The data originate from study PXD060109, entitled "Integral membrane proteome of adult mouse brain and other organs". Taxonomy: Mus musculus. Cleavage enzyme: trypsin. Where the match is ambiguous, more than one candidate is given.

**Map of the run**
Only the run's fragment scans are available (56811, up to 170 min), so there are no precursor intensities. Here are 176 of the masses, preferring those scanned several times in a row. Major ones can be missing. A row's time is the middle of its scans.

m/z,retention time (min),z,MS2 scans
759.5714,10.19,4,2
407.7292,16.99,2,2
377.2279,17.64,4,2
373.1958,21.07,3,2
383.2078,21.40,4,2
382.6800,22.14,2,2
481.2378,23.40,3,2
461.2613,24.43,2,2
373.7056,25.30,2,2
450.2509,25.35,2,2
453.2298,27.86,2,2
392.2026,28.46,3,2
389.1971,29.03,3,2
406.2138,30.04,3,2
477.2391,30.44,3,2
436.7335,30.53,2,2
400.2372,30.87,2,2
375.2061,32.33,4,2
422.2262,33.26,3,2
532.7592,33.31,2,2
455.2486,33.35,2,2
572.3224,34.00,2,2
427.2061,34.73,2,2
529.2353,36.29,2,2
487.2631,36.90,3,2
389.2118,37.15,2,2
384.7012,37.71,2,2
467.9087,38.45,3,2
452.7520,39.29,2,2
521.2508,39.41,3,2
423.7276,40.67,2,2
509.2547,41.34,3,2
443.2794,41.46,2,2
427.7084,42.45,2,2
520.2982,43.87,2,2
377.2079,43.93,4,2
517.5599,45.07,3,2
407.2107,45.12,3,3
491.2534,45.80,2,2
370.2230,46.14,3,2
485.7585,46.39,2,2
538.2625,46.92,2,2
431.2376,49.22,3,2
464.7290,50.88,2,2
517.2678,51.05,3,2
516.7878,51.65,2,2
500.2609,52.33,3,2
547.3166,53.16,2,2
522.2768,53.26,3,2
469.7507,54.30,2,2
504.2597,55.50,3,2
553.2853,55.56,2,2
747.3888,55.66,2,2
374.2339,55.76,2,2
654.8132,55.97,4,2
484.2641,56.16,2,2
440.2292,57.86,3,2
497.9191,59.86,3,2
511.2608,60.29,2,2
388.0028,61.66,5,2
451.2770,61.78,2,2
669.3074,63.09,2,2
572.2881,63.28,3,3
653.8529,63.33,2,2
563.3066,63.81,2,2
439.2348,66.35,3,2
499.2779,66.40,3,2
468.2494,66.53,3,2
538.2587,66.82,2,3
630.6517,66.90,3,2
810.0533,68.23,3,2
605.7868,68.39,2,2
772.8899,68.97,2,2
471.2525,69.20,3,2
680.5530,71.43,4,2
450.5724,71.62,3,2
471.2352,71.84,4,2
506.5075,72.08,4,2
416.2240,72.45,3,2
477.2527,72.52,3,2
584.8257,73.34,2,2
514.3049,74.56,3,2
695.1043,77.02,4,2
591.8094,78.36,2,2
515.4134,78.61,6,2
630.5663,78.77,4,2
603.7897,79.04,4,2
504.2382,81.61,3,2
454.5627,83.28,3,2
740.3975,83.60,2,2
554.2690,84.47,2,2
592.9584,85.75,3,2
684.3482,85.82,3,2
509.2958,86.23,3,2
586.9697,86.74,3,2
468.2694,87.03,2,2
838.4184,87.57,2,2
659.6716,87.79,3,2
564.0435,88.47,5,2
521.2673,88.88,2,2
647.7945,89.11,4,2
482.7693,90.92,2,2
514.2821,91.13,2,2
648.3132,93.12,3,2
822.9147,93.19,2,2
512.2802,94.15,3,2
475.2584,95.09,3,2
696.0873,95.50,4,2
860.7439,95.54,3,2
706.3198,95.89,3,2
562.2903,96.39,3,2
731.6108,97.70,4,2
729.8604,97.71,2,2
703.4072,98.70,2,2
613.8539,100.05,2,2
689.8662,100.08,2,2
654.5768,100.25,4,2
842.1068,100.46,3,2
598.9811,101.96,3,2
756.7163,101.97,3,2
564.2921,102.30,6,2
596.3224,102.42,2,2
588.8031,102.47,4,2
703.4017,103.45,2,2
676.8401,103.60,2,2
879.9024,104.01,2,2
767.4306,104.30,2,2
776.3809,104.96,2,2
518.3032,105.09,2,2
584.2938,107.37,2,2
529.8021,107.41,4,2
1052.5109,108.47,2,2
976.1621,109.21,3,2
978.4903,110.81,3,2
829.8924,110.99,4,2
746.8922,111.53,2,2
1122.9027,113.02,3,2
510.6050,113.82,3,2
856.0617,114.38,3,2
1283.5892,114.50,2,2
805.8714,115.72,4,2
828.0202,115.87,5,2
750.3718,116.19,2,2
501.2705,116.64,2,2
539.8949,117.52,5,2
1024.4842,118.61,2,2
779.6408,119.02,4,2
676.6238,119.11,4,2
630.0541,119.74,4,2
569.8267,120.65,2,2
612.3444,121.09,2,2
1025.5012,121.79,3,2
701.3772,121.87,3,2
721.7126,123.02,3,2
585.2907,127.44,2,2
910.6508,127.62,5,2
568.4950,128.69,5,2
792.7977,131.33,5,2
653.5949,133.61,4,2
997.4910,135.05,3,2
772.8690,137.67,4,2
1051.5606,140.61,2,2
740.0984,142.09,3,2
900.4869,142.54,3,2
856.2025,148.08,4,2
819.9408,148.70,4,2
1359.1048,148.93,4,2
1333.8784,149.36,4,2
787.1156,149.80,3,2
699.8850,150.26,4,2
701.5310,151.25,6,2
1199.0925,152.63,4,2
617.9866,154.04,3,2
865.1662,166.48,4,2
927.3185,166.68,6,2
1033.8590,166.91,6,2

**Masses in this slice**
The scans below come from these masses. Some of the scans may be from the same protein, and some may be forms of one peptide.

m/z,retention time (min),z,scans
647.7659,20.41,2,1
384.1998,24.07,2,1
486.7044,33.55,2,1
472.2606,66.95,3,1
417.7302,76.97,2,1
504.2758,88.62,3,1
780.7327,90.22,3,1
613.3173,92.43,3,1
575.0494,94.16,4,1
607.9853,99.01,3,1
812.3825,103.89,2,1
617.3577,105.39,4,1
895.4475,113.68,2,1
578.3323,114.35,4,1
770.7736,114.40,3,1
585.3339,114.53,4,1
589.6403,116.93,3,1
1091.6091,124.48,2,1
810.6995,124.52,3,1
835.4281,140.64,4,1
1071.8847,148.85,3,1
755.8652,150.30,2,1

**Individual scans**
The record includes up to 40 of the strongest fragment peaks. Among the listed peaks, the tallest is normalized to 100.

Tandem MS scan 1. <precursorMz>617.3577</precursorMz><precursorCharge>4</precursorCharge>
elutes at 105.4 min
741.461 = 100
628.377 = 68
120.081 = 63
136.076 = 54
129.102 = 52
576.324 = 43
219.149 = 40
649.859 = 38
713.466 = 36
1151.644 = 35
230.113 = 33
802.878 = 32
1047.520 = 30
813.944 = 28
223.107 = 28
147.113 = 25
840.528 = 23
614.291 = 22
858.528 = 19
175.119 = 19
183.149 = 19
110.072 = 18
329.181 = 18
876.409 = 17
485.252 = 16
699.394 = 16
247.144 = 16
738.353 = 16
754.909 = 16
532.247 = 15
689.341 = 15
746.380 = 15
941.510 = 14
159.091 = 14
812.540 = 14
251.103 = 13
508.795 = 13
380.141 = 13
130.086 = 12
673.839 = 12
Candidate sequences:
1) RLLTSGIVTQVFPLHDTEALKK: 90%
From: Anoctamin-10 (Ano10, Q8BH79)
Peak annotations: y1 at 147.113 | y8 at 941.510 | y10 at 1151.644 | y10²⁺ at 576.324 | y11²⁺ at 649.859 | y12²⁺ at 699.394 | y14²⁺ at 813.944 | b6 at 628.377 | b7 at 741.461 | b8 at 840.528 | y1-H2O at 129.102 | y1-NH3 at 130.086 | y13-NH3²⁺ at 754.909 | a7 at 713.466 | a8 at 812.540 | int VF-CO at 219.149 | int TQ at 230.113 | int VF at 247.144 | int VTQ at 329.181 | Imm-H at 110.072 | Imm-F at 120.081

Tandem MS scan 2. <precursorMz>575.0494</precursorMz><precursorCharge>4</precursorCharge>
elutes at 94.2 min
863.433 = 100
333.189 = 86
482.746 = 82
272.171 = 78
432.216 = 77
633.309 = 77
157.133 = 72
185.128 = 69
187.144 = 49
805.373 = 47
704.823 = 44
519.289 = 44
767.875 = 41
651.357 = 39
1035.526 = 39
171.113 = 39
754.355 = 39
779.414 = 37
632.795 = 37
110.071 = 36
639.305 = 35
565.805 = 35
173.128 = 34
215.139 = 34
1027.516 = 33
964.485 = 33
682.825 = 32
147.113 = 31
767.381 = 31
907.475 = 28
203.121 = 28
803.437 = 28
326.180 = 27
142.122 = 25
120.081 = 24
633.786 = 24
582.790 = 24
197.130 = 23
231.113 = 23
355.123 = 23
Candidate sequences:
1) QFEEPRPGFHGVLGINSVTGR: 60%
From: Anoctamin-10 (Ano10, Q8BH79), if the peptide is right
Peak annotations: y3 at 333.189 | y5 at 519.289 | y8 at 803.437 | b11-H2O²⁺ at 632.795 | b12-NH3²⁺ at 682.825 | b14-H2O²⁺ at 767.381 | b14-NH3²⁺ at 767.875 | Imm-H at 110.071 | Imm-F at 120.081

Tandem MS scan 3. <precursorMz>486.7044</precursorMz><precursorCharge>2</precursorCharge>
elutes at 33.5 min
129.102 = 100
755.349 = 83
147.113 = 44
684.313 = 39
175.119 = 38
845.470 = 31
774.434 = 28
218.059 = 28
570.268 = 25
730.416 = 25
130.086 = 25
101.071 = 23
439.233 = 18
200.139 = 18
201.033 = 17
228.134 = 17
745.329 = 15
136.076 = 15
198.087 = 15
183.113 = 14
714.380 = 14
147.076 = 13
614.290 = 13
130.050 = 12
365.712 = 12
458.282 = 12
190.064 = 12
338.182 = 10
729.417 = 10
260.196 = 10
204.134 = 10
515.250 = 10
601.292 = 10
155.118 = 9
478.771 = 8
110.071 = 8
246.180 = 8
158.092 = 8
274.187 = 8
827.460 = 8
Candidate sequences:
1) GC[+57.0215]ANMTYR: 99%
From: Anoctamin-10 (Ano10, Q8BH79)
Peak annotations: y1 at 175.119 | y2 at 338.182 | y3 at 439.233 | y4 at 570.268 | y5 at 684.313 | y6 at 755.349 | b2 at 218.059 | y1-NH3 at 158.092 | a2 at 190.064 | Imm-Y at 136.076

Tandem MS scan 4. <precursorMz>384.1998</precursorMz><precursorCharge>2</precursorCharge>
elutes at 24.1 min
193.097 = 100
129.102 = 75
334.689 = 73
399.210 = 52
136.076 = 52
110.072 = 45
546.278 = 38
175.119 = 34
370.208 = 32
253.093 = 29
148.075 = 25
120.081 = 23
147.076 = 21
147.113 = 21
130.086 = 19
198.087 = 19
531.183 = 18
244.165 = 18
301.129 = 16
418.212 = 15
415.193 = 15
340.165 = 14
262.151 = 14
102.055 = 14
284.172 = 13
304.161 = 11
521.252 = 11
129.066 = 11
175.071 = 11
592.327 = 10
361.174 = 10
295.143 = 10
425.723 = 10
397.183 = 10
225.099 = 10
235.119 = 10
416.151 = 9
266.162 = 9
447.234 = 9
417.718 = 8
Candidate sequences: unidentified

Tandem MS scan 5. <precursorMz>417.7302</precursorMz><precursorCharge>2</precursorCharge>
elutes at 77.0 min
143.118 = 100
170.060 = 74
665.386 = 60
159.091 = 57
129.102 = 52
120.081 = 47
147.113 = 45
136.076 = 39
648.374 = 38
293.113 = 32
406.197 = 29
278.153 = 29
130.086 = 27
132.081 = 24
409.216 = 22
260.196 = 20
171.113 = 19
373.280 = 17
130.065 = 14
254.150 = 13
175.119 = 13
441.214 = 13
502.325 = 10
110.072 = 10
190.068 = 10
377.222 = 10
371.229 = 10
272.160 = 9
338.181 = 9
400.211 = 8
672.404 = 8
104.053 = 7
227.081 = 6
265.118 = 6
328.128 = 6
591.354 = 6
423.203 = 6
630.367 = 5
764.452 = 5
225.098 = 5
Candidate sequences:
1) WGTLVMK: 99%
From: Anoctamin-10 (Ano10, Q8BH79)
Peak annotations: y1 at 147.113 | y2 at 278.153 | y3 at 377.222 | y5 at 591.354 | y6 at 648.374 | y1-H2O at 129.102 | y1-NH3 at 130.086 | y6-H2O at 630.367 | precursor-NH3²⁺ at 409.216 | int GTL-H2O at 254.150 | int GTL at 272.160 | int GTLV at 371.229 | Imm-M at 104.053 | Imm-W at 159.091
Further peaks fit a co-eluting peptide: AVYELLK (2+), giving b2 at 171.113 | y2 at 260.196 | y3 at 373.280 | y4 at 502.325 | y5 at 665.386 | y6 at 764.452

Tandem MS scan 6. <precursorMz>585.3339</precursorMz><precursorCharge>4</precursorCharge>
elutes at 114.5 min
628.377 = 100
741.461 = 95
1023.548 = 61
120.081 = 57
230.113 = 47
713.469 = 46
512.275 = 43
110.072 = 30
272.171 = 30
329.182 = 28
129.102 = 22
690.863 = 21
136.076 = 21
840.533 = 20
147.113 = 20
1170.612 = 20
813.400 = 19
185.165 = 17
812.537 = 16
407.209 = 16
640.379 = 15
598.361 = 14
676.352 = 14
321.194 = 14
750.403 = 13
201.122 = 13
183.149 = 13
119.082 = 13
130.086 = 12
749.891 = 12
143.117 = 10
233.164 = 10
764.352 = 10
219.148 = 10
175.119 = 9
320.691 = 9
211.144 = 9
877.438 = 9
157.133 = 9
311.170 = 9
Relative to scan 1, this peptide measures about 128.10 Da lighter. The peaks in common include scan 1's b6, b7, b8 and y1. Shifted by that mass, divided by the ion's charge: that scan's y8 to 813.400 (y7 here), y10 to 1023.548 (y9 here), y10²⁺ to 512.275 (y9²⁺ here), y14²⁺ to 749.891 (y13²⁺ here).
Candidate sequences:
1) RLLTSGIVTQVFPLHDTEALK: 90%
From: Anoctamin-10 (Ano10, Q8BH79)
Peak annotations: y1 at 147.113 | y6 at 676.352 | y7 at 813.400 | y7²⁺ at 407.209 | y9 at 1023.548 | y9²⁺ at 512.275 | y10 at 1170.612 | y13²⁺ at 749.891 | b6 at 628.377 | b7 at 741.461 | b8 at 840.533 | y1-H2O at 129.102 | y1-NH3 at 130.086 | y12-NH3²⁺ at 690.863 | a7 at 713.469 | a8 at 812.537 | int PL-CO at 183.149 | int VT at 201.122 | int PL at 211.144 | int TQ at 230.113 | int VTQ-H2O at 311.170 | int VTQ at 329.182 | Imm-H at 110.072 | Imm-F at 120.081

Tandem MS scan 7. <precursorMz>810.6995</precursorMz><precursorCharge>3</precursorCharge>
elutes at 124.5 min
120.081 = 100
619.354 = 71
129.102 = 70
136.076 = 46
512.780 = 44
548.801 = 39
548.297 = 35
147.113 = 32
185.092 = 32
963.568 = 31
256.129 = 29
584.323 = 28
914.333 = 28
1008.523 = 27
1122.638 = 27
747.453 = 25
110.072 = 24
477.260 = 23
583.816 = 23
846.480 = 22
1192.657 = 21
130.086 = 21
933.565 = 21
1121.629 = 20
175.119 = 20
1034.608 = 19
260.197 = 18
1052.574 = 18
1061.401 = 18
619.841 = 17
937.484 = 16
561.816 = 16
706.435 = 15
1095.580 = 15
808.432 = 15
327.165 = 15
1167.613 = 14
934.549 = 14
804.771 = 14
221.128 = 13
Candidate sequences:
1) GFHDNNNDFLTM[+15.9949]AEC[+57.0215]QFIIK: 90%
From: Anoctamin-10 (Ano10, Q8BH79)
Peak annotations: y1 at 147.113 | y2 at 260.197 | y6 at 808.432 | y7 at 937.484 | y8 at 1008.523 | b8 at 914.333 | b9 at 1061.401 | y1-H2O at 129.102 | y1-NH3 at 130.086 | Imm-H at 110.072 | Imm-F at 120.081

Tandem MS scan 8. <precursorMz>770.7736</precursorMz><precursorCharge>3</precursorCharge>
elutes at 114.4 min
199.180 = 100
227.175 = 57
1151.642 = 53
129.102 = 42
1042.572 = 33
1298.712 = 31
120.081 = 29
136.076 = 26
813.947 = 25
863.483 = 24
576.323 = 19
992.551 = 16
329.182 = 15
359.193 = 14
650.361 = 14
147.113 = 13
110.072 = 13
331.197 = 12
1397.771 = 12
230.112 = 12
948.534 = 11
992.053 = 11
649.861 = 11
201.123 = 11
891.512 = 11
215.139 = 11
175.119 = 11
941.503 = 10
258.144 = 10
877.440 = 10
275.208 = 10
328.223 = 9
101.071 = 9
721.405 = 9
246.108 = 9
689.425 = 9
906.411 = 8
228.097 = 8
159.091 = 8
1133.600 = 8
Compared with scan 1, the neutral mass is about 156.10 Da lighter. Recurring here: scan 1's y1, y8, y10, y10²⁺, y11²⁺ and y14²⁺.
Candidate sequences:
1) LLTSGIVTQVFPLHDTEALKK: 99%
From: Anoctamin-10 (Ano10, Q8BH79)
Peak annotations: y1 at 147.113 | y2 at 275.208 | y6 at 689.425 | y8 at 941.503 | y10 at 1151.642 | y10²⁺ at 576.323 | y11 at 1298.712 | y11²⁺ at 649.861 | y12 at 1397.771 | y14²⁺ at 813.947 | y15²⁺ at 863.483 | y17²⁺ at 948.534 | y18²⁺ at 992.053 | y19²⁺ at 1042.572 | b2 at 227.175 | b3 at 328.223 | y1-H2O at 129.102 | a2 at 199.180 | int VT at 201.123 | int LT at 215.139 | int TSG-H2O at 228.097 | int TQ at 230.112 | int TSG at 246.108 | int SGI at 258.144 | int VTQ at 329.182 | int LTSG at 359.193 | Imm-Q at 101.071 | Imm-H at 110.072 | Imm-F at 120.081 | y11²⁺ isotope at 650.361 | y18²⁺ isotope at 992.551

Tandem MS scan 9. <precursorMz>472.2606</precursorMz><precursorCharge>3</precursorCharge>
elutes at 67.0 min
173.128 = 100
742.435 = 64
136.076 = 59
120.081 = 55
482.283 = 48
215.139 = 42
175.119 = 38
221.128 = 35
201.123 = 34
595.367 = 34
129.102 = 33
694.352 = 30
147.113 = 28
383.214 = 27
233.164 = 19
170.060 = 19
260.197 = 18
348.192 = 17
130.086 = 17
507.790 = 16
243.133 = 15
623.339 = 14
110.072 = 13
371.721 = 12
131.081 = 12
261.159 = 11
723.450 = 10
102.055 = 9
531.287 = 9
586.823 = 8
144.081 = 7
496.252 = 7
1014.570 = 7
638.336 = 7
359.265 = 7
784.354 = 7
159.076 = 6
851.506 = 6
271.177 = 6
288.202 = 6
Candidate sequences:
1) LESAYQNHLVLK: 99%
From: Anoctamin-10 (Ano10, Q8BH79)
Peak annotations: y1 at 147.113 | y2 at 260.197 | y3 at 359.265 | y6 at 723.450 | y7 at 851.506 | y8 at 1014.570 | y8²⁺ at 507.790 | y10²⁺ at 586.823 | b2 at 243.133 | y1-H2O at 129.102 | y1-NH3 at 130.086 | a2 at 215.139 | Imm-E at 102.055 | Imm-H at 110.072 | Imm-Y at 136.076

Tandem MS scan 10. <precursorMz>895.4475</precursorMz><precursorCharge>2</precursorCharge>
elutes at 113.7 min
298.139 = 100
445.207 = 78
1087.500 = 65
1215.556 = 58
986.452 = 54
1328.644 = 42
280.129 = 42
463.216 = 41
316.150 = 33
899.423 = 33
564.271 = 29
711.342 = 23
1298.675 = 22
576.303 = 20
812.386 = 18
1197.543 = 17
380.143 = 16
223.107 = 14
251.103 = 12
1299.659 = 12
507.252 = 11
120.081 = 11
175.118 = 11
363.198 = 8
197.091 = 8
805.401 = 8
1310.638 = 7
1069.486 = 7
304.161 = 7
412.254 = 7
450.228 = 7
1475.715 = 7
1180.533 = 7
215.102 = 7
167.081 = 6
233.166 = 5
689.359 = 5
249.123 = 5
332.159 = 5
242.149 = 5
Candidate sequences: no confident match

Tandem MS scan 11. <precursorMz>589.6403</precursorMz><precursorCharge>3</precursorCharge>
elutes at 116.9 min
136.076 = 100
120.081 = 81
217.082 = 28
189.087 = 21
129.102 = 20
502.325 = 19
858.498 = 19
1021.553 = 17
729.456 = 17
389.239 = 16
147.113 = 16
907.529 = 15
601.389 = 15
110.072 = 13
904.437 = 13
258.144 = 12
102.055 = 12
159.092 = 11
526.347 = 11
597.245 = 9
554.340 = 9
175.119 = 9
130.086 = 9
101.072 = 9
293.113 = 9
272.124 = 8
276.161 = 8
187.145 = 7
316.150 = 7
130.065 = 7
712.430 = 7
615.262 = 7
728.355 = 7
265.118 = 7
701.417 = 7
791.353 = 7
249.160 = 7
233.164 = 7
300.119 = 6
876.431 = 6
Candidate sequences:
1) SEVDTTLYEQVLLEK: 99%
From: Anoctamin-10 (Ano10, Q8BH79)
Peak annotations: y1 at 147.113 | y2 at 276.161 | y3 at 389.239 | y4 at 502.325 | y5 at 601.389 | y6 at 729.456 | y7 at 858.498 | y8 at 1021.553 | b2 at 217.082 | b3 at 316.150 | y1-H2O at 129.102 | y1-NH3 at 130.086 | y2-H2O at 258.144 | y6-NH3 at 712.430 | b6-H2O at 615.262 | b7-H2O at 728.355 | a2 at 189.087 | int YE-CO at 265.118 | int YE at 293.113 | Imm-Q at 101.072 | Imm-E at 102.055 | Imm-Y at 136.076

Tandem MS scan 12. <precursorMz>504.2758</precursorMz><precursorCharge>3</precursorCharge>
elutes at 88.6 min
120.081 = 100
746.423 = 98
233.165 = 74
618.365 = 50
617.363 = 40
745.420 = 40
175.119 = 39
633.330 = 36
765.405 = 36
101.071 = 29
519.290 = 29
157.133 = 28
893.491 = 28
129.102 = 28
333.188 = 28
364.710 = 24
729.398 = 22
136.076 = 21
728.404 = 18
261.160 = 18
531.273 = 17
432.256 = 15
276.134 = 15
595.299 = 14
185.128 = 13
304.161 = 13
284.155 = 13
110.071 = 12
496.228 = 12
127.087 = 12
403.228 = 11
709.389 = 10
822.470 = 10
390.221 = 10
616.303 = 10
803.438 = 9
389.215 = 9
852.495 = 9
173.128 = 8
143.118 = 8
Candidate sequences:
1) PGFHGVLGINSVTGR: 99%
From: Anoctamin-10 (Ano10, Q8BH79)
Peak annotations: y1 at 175.119 | y3 at 333.188 | y4 at 432.256 | y5 at 519.290 | y6 at 633.330 | y7 at 746.423 | y8 at 803.438 | b5 at 496.228 | b6 at 595.299 | b8 at 765.405 | y6-NH3 at 616.303 | y7-H2O at 728.404 | y7-H2O²⁺ at 364.710 | a2 at 127.087 | Imm-H at 110.071 | Imm-F at 120.081

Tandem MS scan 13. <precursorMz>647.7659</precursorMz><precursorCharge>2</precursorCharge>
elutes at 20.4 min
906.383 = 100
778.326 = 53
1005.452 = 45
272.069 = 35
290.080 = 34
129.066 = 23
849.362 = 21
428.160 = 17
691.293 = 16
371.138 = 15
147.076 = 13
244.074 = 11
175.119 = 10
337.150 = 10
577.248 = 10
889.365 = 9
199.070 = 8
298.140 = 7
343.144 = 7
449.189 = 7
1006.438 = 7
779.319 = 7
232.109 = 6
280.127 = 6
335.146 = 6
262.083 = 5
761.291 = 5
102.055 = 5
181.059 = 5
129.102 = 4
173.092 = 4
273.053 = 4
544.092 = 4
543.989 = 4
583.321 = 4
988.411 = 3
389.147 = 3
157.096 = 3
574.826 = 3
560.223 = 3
Candidate sequences:
1) EC[+57.0215]VGASNQNC[+57.0215]R: 99%
From: Acetyl-coenzyme A transporter 1 (Slc33a1, Q99J27)
Peak annotations: y1 at 175.119 | y2 at 335.146 | y3 at 449.189 | y4 at 577.248 | y5 at 691.293 | y6 at 778.326 | y7 at 849.362 | y8 at 906.383 | y9 at 1005.452 | b2 at 290.080 | b3 at 389.147 | y4-NH3 at 560.223 | y6-NH3 at 761.291 | y8-NH3 at 889.365 | b2-H2O at 272.069 | b3-H2O at 371.138 | b4-H2O at 428.160 | a1 at 102.055 | a2 at 262.083 | int GA at 129.066 | int VG-CO at 129.102 | int VG at 157.096

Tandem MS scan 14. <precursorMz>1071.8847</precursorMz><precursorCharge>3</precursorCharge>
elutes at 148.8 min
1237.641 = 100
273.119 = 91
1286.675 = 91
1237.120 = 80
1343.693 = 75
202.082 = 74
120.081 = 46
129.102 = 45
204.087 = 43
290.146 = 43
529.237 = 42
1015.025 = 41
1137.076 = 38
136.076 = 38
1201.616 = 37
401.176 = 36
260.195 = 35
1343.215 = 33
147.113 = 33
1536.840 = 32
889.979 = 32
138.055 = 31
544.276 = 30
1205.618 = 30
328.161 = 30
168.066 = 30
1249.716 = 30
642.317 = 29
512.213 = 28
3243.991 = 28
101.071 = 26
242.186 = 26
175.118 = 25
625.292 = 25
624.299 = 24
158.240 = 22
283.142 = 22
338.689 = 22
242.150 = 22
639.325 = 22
Candidate sequences:
1) SNAQQIVAEMLSYLETADYSIREEIVLK: 99%
From: AP-2 complex subunit alpha-2 (Ap2a2, P17427)
Peak annotations: y1 at 147.113 | y2 at 260.195 | y10 at 1249.716 | y13 at 1536.840 | y15²⁺ at 889.979 | y17²⁺ at 1015.025 | y19²⁺ at 1137.076 | y20²⁺ at 1201.616 | y21²⁺ at 1237.120 | y22²⁺ at 1286.675 | y23²⁺ at 1343.215 | b2 at 202.082 | b3 at 273.119 | b4 at 401.176 | b5 at 529.237 | b6 at 642.317 | y1-H2O at 129.102 | y2-H2O at 242.186 | b5-NH3 at 512.213 | b6-H2O at 624.299 | b6-NH3 at 625.292 | int QI at 242.150 | int AQQ at 328.161 | Imm-Q at 101.071 | Imm-Y at 136.076

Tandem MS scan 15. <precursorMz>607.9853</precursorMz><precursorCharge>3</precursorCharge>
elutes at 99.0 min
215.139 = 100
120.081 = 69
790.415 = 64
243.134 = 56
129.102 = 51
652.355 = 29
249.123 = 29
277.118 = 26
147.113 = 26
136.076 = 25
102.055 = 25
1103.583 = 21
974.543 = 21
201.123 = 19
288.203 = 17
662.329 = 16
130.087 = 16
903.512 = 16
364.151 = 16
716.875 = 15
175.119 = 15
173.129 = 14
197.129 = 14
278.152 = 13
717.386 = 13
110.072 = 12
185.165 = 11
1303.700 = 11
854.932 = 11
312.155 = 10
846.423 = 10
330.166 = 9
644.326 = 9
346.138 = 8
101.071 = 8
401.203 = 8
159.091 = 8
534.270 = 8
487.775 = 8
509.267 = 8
Candidate sequences:
1) LEFESLEALKQQQMK: 99%
From: Anoctamin-10 (Ano10, Q8BH79)
Peak annotations: y1 at 147.113 | y2 at 278.152 | y4 at 534.270 | y5 at 662.329 | y6 at 790.415 | y7 at 903.512 | y8 at 974.543 | y8²⁺ at 487.775 | y9 at 1103.583 | y11 at 1303.700 | y11²⁺ at 652.355 | y12²⁺ at 716.875 | y14²⁺ at 854.932 | b2 at 243.134 | y1-H2O at 129.102 | y1-NH3 at 130.087 | y14-NH3²⁺ at 846.423 | a2 at 215.139 | int SL-CO at 173.129 | int SL at 201.123 | int EF-CO at 249.123 | int EF at 277.118 | int ESL-H2O at 312.155 | int ESL at 330.166 | int FES-H2O at 346.138 | int FES at 364.151 | int SLEA at 401.203 | Imm-Q at 101.071 | Imm-E at 102.055 | Imm-F at 120.081

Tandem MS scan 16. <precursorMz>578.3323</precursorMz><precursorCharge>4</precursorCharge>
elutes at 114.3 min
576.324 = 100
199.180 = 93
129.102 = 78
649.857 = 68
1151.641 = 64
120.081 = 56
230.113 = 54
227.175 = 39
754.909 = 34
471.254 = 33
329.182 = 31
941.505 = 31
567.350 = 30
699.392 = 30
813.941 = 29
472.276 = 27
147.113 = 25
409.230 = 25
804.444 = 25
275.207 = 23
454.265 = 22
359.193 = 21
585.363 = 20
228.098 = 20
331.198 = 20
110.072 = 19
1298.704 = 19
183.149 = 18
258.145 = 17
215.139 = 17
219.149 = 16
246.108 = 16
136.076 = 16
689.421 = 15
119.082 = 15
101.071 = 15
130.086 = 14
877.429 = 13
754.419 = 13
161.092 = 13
The same neutral mass as scan 8, in a different charge state and at about the same time. Recurring here: that scan's y2, y6, y8, y10, y10²⁺, y11, y11²⁺ and y14²⁺.
Candidate sequences:
1) LLTSGIVTQVFPLHDTEALKK: 99%
From: Anoctamin-10 (Ano10, Q8BH79)
Peak annotations: y1 at 147.113 | y2 at 275.207 | y6 at 689.421 | y7 at 804.444 | y8 at 941.505 | y8²⁺ at 471.254 | y10 at 1151.641 | y10²⁺ at 576.324 | y11 at 1298.704 | y11²⁺ at 649.857 | y12²⁺ at 699.392 | y14²⁺ at 813.941 | b2 at 227.175 | b5 at 472.276 | b6 at 585.363 | y1-H2O at 129.102 | y1-NH3 at 130.086 | y13-H2O²⁺ at 754.419 | y13-NH3²⁺ at 754.909 | b5-H2O at 454.265 | b6-H2O at 567.350 | a2 at 199.180 | int LT at 215.139 | int TSG-H2O at 228.098 | int TQ at 230.113 | int TSG at 246.108 | int SGI at 258.145 | int VTQ at 329.182 | int LTSG at 359.193 | Imm-Q at 101.071 | Imm-H at 110.072 | Imm-F at 120.081

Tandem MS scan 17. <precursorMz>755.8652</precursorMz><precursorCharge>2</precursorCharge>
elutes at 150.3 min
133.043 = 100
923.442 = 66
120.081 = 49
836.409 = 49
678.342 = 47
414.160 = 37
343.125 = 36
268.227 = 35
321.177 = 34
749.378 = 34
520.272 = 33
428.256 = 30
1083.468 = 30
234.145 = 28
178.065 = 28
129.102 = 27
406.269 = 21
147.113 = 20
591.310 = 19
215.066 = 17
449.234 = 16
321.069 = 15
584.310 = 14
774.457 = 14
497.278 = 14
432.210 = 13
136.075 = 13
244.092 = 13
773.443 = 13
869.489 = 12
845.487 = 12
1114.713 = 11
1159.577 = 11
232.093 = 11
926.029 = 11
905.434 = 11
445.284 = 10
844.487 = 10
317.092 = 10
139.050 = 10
Candidate sequences: unidentified

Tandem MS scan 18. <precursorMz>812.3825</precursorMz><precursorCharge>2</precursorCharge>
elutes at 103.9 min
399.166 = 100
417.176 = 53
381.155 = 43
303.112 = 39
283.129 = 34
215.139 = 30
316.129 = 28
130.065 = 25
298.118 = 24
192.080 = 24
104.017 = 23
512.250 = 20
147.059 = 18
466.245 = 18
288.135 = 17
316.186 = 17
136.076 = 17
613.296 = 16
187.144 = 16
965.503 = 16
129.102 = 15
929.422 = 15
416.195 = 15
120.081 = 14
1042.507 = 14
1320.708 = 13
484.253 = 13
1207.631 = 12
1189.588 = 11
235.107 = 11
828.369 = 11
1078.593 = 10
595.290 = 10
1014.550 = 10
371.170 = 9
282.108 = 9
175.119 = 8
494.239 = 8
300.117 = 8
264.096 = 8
Candidate sequences:
1) YAAEFLTSWENHR: 99%
From: Anoctamin-10 (Ano10, Q8BH79)
Peak annotations: y1 at 175.119 | y6 at 828.369 | y7 at 929.422 | y8 at 1042.507 | y9²⁺ at 595.290 | b2 at 235.107 | b3-H2O at 288.135 | b4-H2O at 417.176 | Imm-F at 120.081 | Imm-Y at 136.076

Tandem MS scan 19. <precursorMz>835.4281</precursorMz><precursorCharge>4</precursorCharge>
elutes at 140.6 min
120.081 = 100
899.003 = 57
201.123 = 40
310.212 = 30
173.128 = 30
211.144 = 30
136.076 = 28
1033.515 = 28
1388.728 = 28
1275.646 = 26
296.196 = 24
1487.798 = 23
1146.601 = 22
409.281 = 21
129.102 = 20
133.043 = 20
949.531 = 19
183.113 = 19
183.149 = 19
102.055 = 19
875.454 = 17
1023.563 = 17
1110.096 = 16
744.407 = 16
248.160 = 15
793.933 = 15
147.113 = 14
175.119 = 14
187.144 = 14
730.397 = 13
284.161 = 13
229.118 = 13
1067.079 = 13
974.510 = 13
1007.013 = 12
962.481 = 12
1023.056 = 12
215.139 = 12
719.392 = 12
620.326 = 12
Candidate sequences:
1) VTLSTLDTC[+57.0215]ESSFTPLVVIELAQDVKDETK: 99%
From: Anoctamin-10 (Ano10, Q8BH79)
Peak annotations: y1 at 147.113 | y2 at 248.160 | y5 at 620.326 | y6 at 719.392 | y8 at 962.481 | y9 at 1033.515 | y10 at 1146.601 | y11 at 1275.646 | y12 at 1388.728 | y13 at 1487.798 | y13²⁺ at 744.407 | y14²⁺ at 793.933 | y16²⁺ at 899.003 | y17²⁺ at 949.531 | y18²⁺ at 1023.056 | y20²⁺ at 1110.096 | b2 at 201.123 | b7 at 730.397 | y1-H2O at 129.102 | b2-H2O at 183.113 | b3-H2O at 296.196 | a2 at 173.128 | int PL-CO at 183.149 | int TL-CO at 187.144 | int PL at 211.144 | int TL at 215.139 | int LD at 229.118 | int PLV at 310.212 | int PLVV at 409.281 | Imm-E at 102.055 | Imm-F at 120.081 | Imm-C(cam) at 133.043 | y18²⁺ isotope at 1023.563

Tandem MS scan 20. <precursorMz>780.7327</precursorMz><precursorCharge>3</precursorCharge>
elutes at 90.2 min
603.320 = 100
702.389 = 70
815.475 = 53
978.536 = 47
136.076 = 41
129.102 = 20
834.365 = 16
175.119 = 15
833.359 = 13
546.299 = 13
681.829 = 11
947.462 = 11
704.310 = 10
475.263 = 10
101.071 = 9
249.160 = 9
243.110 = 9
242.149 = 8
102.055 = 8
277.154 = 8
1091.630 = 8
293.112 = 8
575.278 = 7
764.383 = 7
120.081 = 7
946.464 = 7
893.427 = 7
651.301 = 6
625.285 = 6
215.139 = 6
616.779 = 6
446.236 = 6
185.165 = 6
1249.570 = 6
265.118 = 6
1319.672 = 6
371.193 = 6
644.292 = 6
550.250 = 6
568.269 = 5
Candidate sequences:
1) YEKETLENQNLYLVGASNVR: 99%
From: Anoctamin-10 (Ano10, Q8BH79)
Peak annotations: y1 at 175.119 | y4 at 475.263 | y5 at 546.299 | y6 at 603.320 | y7 at 702.389 | y8 at 815.475 | y9 at 978.536 | y10 at 1091.630 | b2 at 293.112 | b4 at 550.250 | b5 at 651.301 | b6 at 764.383 | b7 at 893.427 | b9²⁺ at 568.269 | b10 at 1249.570 | b10²⁺ at 625.285 | b11²⁺ at 681.829 | b10-NH3²⁺ at 616.779 | a2 at 265.118 | int TL at 215.139 | int NQ at 243.110 | int LY-CO at 249.160 | int LY at 277.154 | Imm-Q at 101.071 | Imm-E at 102.055 | Imm-Y at 136.076

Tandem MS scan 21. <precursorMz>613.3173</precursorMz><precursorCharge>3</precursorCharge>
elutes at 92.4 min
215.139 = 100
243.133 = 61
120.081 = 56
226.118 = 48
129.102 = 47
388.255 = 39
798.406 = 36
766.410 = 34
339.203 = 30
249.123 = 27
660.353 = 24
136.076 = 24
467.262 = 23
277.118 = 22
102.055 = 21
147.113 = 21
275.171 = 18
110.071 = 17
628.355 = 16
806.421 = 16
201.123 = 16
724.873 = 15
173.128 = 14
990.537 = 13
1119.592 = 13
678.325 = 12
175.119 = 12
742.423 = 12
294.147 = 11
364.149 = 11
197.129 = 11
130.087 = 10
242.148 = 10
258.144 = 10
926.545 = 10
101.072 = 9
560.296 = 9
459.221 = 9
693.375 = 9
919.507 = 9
Against scan 15, this peptide measures about 16.00 Da heavier. The peaks in common include scan 15's b2 and y1. Shifted by that mass: that scan's y2 to 294.147, y5 to 678.325, y6 to 806.421, y7 to 919.507, y8 to 990.537.
Candidate sequences:
1) LEFESLEALKQQQM[+15.9949]K: 99%
From: Anoctamin-10 (Ano10, Q8BH79)
Peak annotations: y1 at 147.113 | y2 at 294.147 | y5 at 678.325 | y6 at 806.421 | y7 at 919.507 | y8 at 990.537 | y9 at 1119.592 | y9²⁺ at 560.296 | y11²⁺ at 660.353 | y12²⁺ at 724.873 | y13²⁺ at 798.406 | b2 at 243.133 | y1-H2O at 129.102 | y1-NH3 at 130.087 | y2-NH3 at 277.118 | y6-CH4SO at 742.423 | y8-CH4SO at 926.545 | y11-CH4SO²⁺ at 628.355 | y13-CH4SO²⁺ at 766.410 | a2 at 215.139 | int SL-CO at 173.128 | int SL at 201.123 | int FES at 364.149 | Imm-Q at 101.072 | Imm-E at 102.055 | Imm-F at 120.081

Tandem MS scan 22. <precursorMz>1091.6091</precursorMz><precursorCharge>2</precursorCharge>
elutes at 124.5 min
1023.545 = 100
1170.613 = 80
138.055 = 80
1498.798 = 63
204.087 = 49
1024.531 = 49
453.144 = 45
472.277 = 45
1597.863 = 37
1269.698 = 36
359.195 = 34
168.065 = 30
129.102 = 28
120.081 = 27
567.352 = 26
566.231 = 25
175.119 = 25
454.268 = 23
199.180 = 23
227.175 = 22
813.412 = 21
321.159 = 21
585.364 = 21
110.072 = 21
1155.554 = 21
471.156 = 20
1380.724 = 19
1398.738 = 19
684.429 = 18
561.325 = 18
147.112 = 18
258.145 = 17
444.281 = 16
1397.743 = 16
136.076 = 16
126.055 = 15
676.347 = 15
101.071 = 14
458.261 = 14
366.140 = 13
Against scan 8, this peptide measures about 128.10 Da lighter. Shared peaks include that scan's b2 and y1. Shifted by that mass: that scan's y6 to 561.325 (y5 here), y8 to 813.412 (y7 here), y10 to 1023.545 (y9 here), y11 to 1170.613 (y10 here), y12 to 1269.698 (y11 here).
Candidate sequences:
1) LLTSGIVTQVFPLHDTEALK: 99%
From: Anoctamin-10 (Ano10, Q8BH79)
Peak annotations: y1 at 147.112 | y5 at 561.325 | y6 at 676.347 | y7 at 813.412 | y9 at 1023.545 | y10 at 1170.613 | y11 at 1269.698 | y12 at 1397.743 | y13 at 1498.798 | y14 at 1597.863 | b2 at 227.175 | b5 at 472.277 | b6 at 585.364 | b7 at 684.429 | y1-H2O at 129.102 | y12-NH3 at 1380.724 | b5-H2O at 454.268 | b6-H2O at 567.352 | a2 at 199.180 | a5 at 444.281 | int SGI at 258.145 | int LTSG at 359.195 | Imm-Q at 101.071 | Imm-H at 110.072 | Imm-F at 120.081 | y12 isotope at 1398.738

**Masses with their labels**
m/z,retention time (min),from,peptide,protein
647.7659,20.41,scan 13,EC[+57.0215]VGASNQNC[+57.0215]R,Slc33a1
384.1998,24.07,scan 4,unknown,-
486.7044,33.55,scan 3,GC[+57.0215]ANMTYR,Ano10
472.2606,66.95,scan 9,LESAYQNHLVLK,Ano10
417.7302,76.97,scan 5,WGTLVMK,Ano10
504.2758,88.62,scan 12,PGFHGVLGINSVTGR,Ano10
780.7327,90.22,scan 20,YEKETLENQNLYLVGASNVR,Ano10
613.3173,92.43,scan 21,LEFESLEALKQQQM[+15.9949]K,Ano10
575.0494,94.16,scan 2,QFEEPRPGFHGVLGINSVTGR (uncertain),"Ano10, if the peptide is right"
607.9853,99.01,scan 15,LEFESLEALKQQQMK,Ano10
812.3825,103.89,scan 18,YAAEFLTSWENHR,Ano10
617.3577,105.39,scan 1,RLLTSGIVTQVFPLHDTEALKK,Ano10
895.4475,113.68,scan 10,unknown,-
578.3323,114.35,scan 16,LLTSGIVTQVFPLHDTEALKK,Ano10
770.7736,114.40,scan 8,LLTSGIVTQVFPLHDTEALKK,Ano10
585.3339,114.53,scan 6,RLLTSGIVTQVFPLHDTEALK,Ano10
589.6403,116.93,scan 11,SEVDTTLYEQVLLEK,Ano10
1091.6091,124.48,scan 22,LLTSGIVTQVFPLHDTEALK,Ano10
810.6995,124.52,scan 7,GFHDNNNDFLTM[+15.9949]AEC[+57.0215]QFIIK,Ano10
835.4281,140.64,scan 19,VTLSTLDTC[+57.0215]ESSFTPLVVIELAQDVKDETK,Ano10
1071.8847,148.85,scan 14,SNAQQIVAEMLSYLETADYSIREEIVLK,Ap2a2
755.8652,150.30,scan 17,unknown,-

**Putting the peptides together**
- Scans 1, 3, 5, 6, 7, 8, 9, 11, 12, 15, 16, 18, 19, 20, 21 and 22: 14 peptides of Anoctamin-10 (Ano10, Q8BH79). These scans cover residues 3-32, 59-78, 110-129, 160-181, 264-278, 286-300, 379-403, 472-486 and 627-641 of its 659 residues. Scan 2 may belong here too.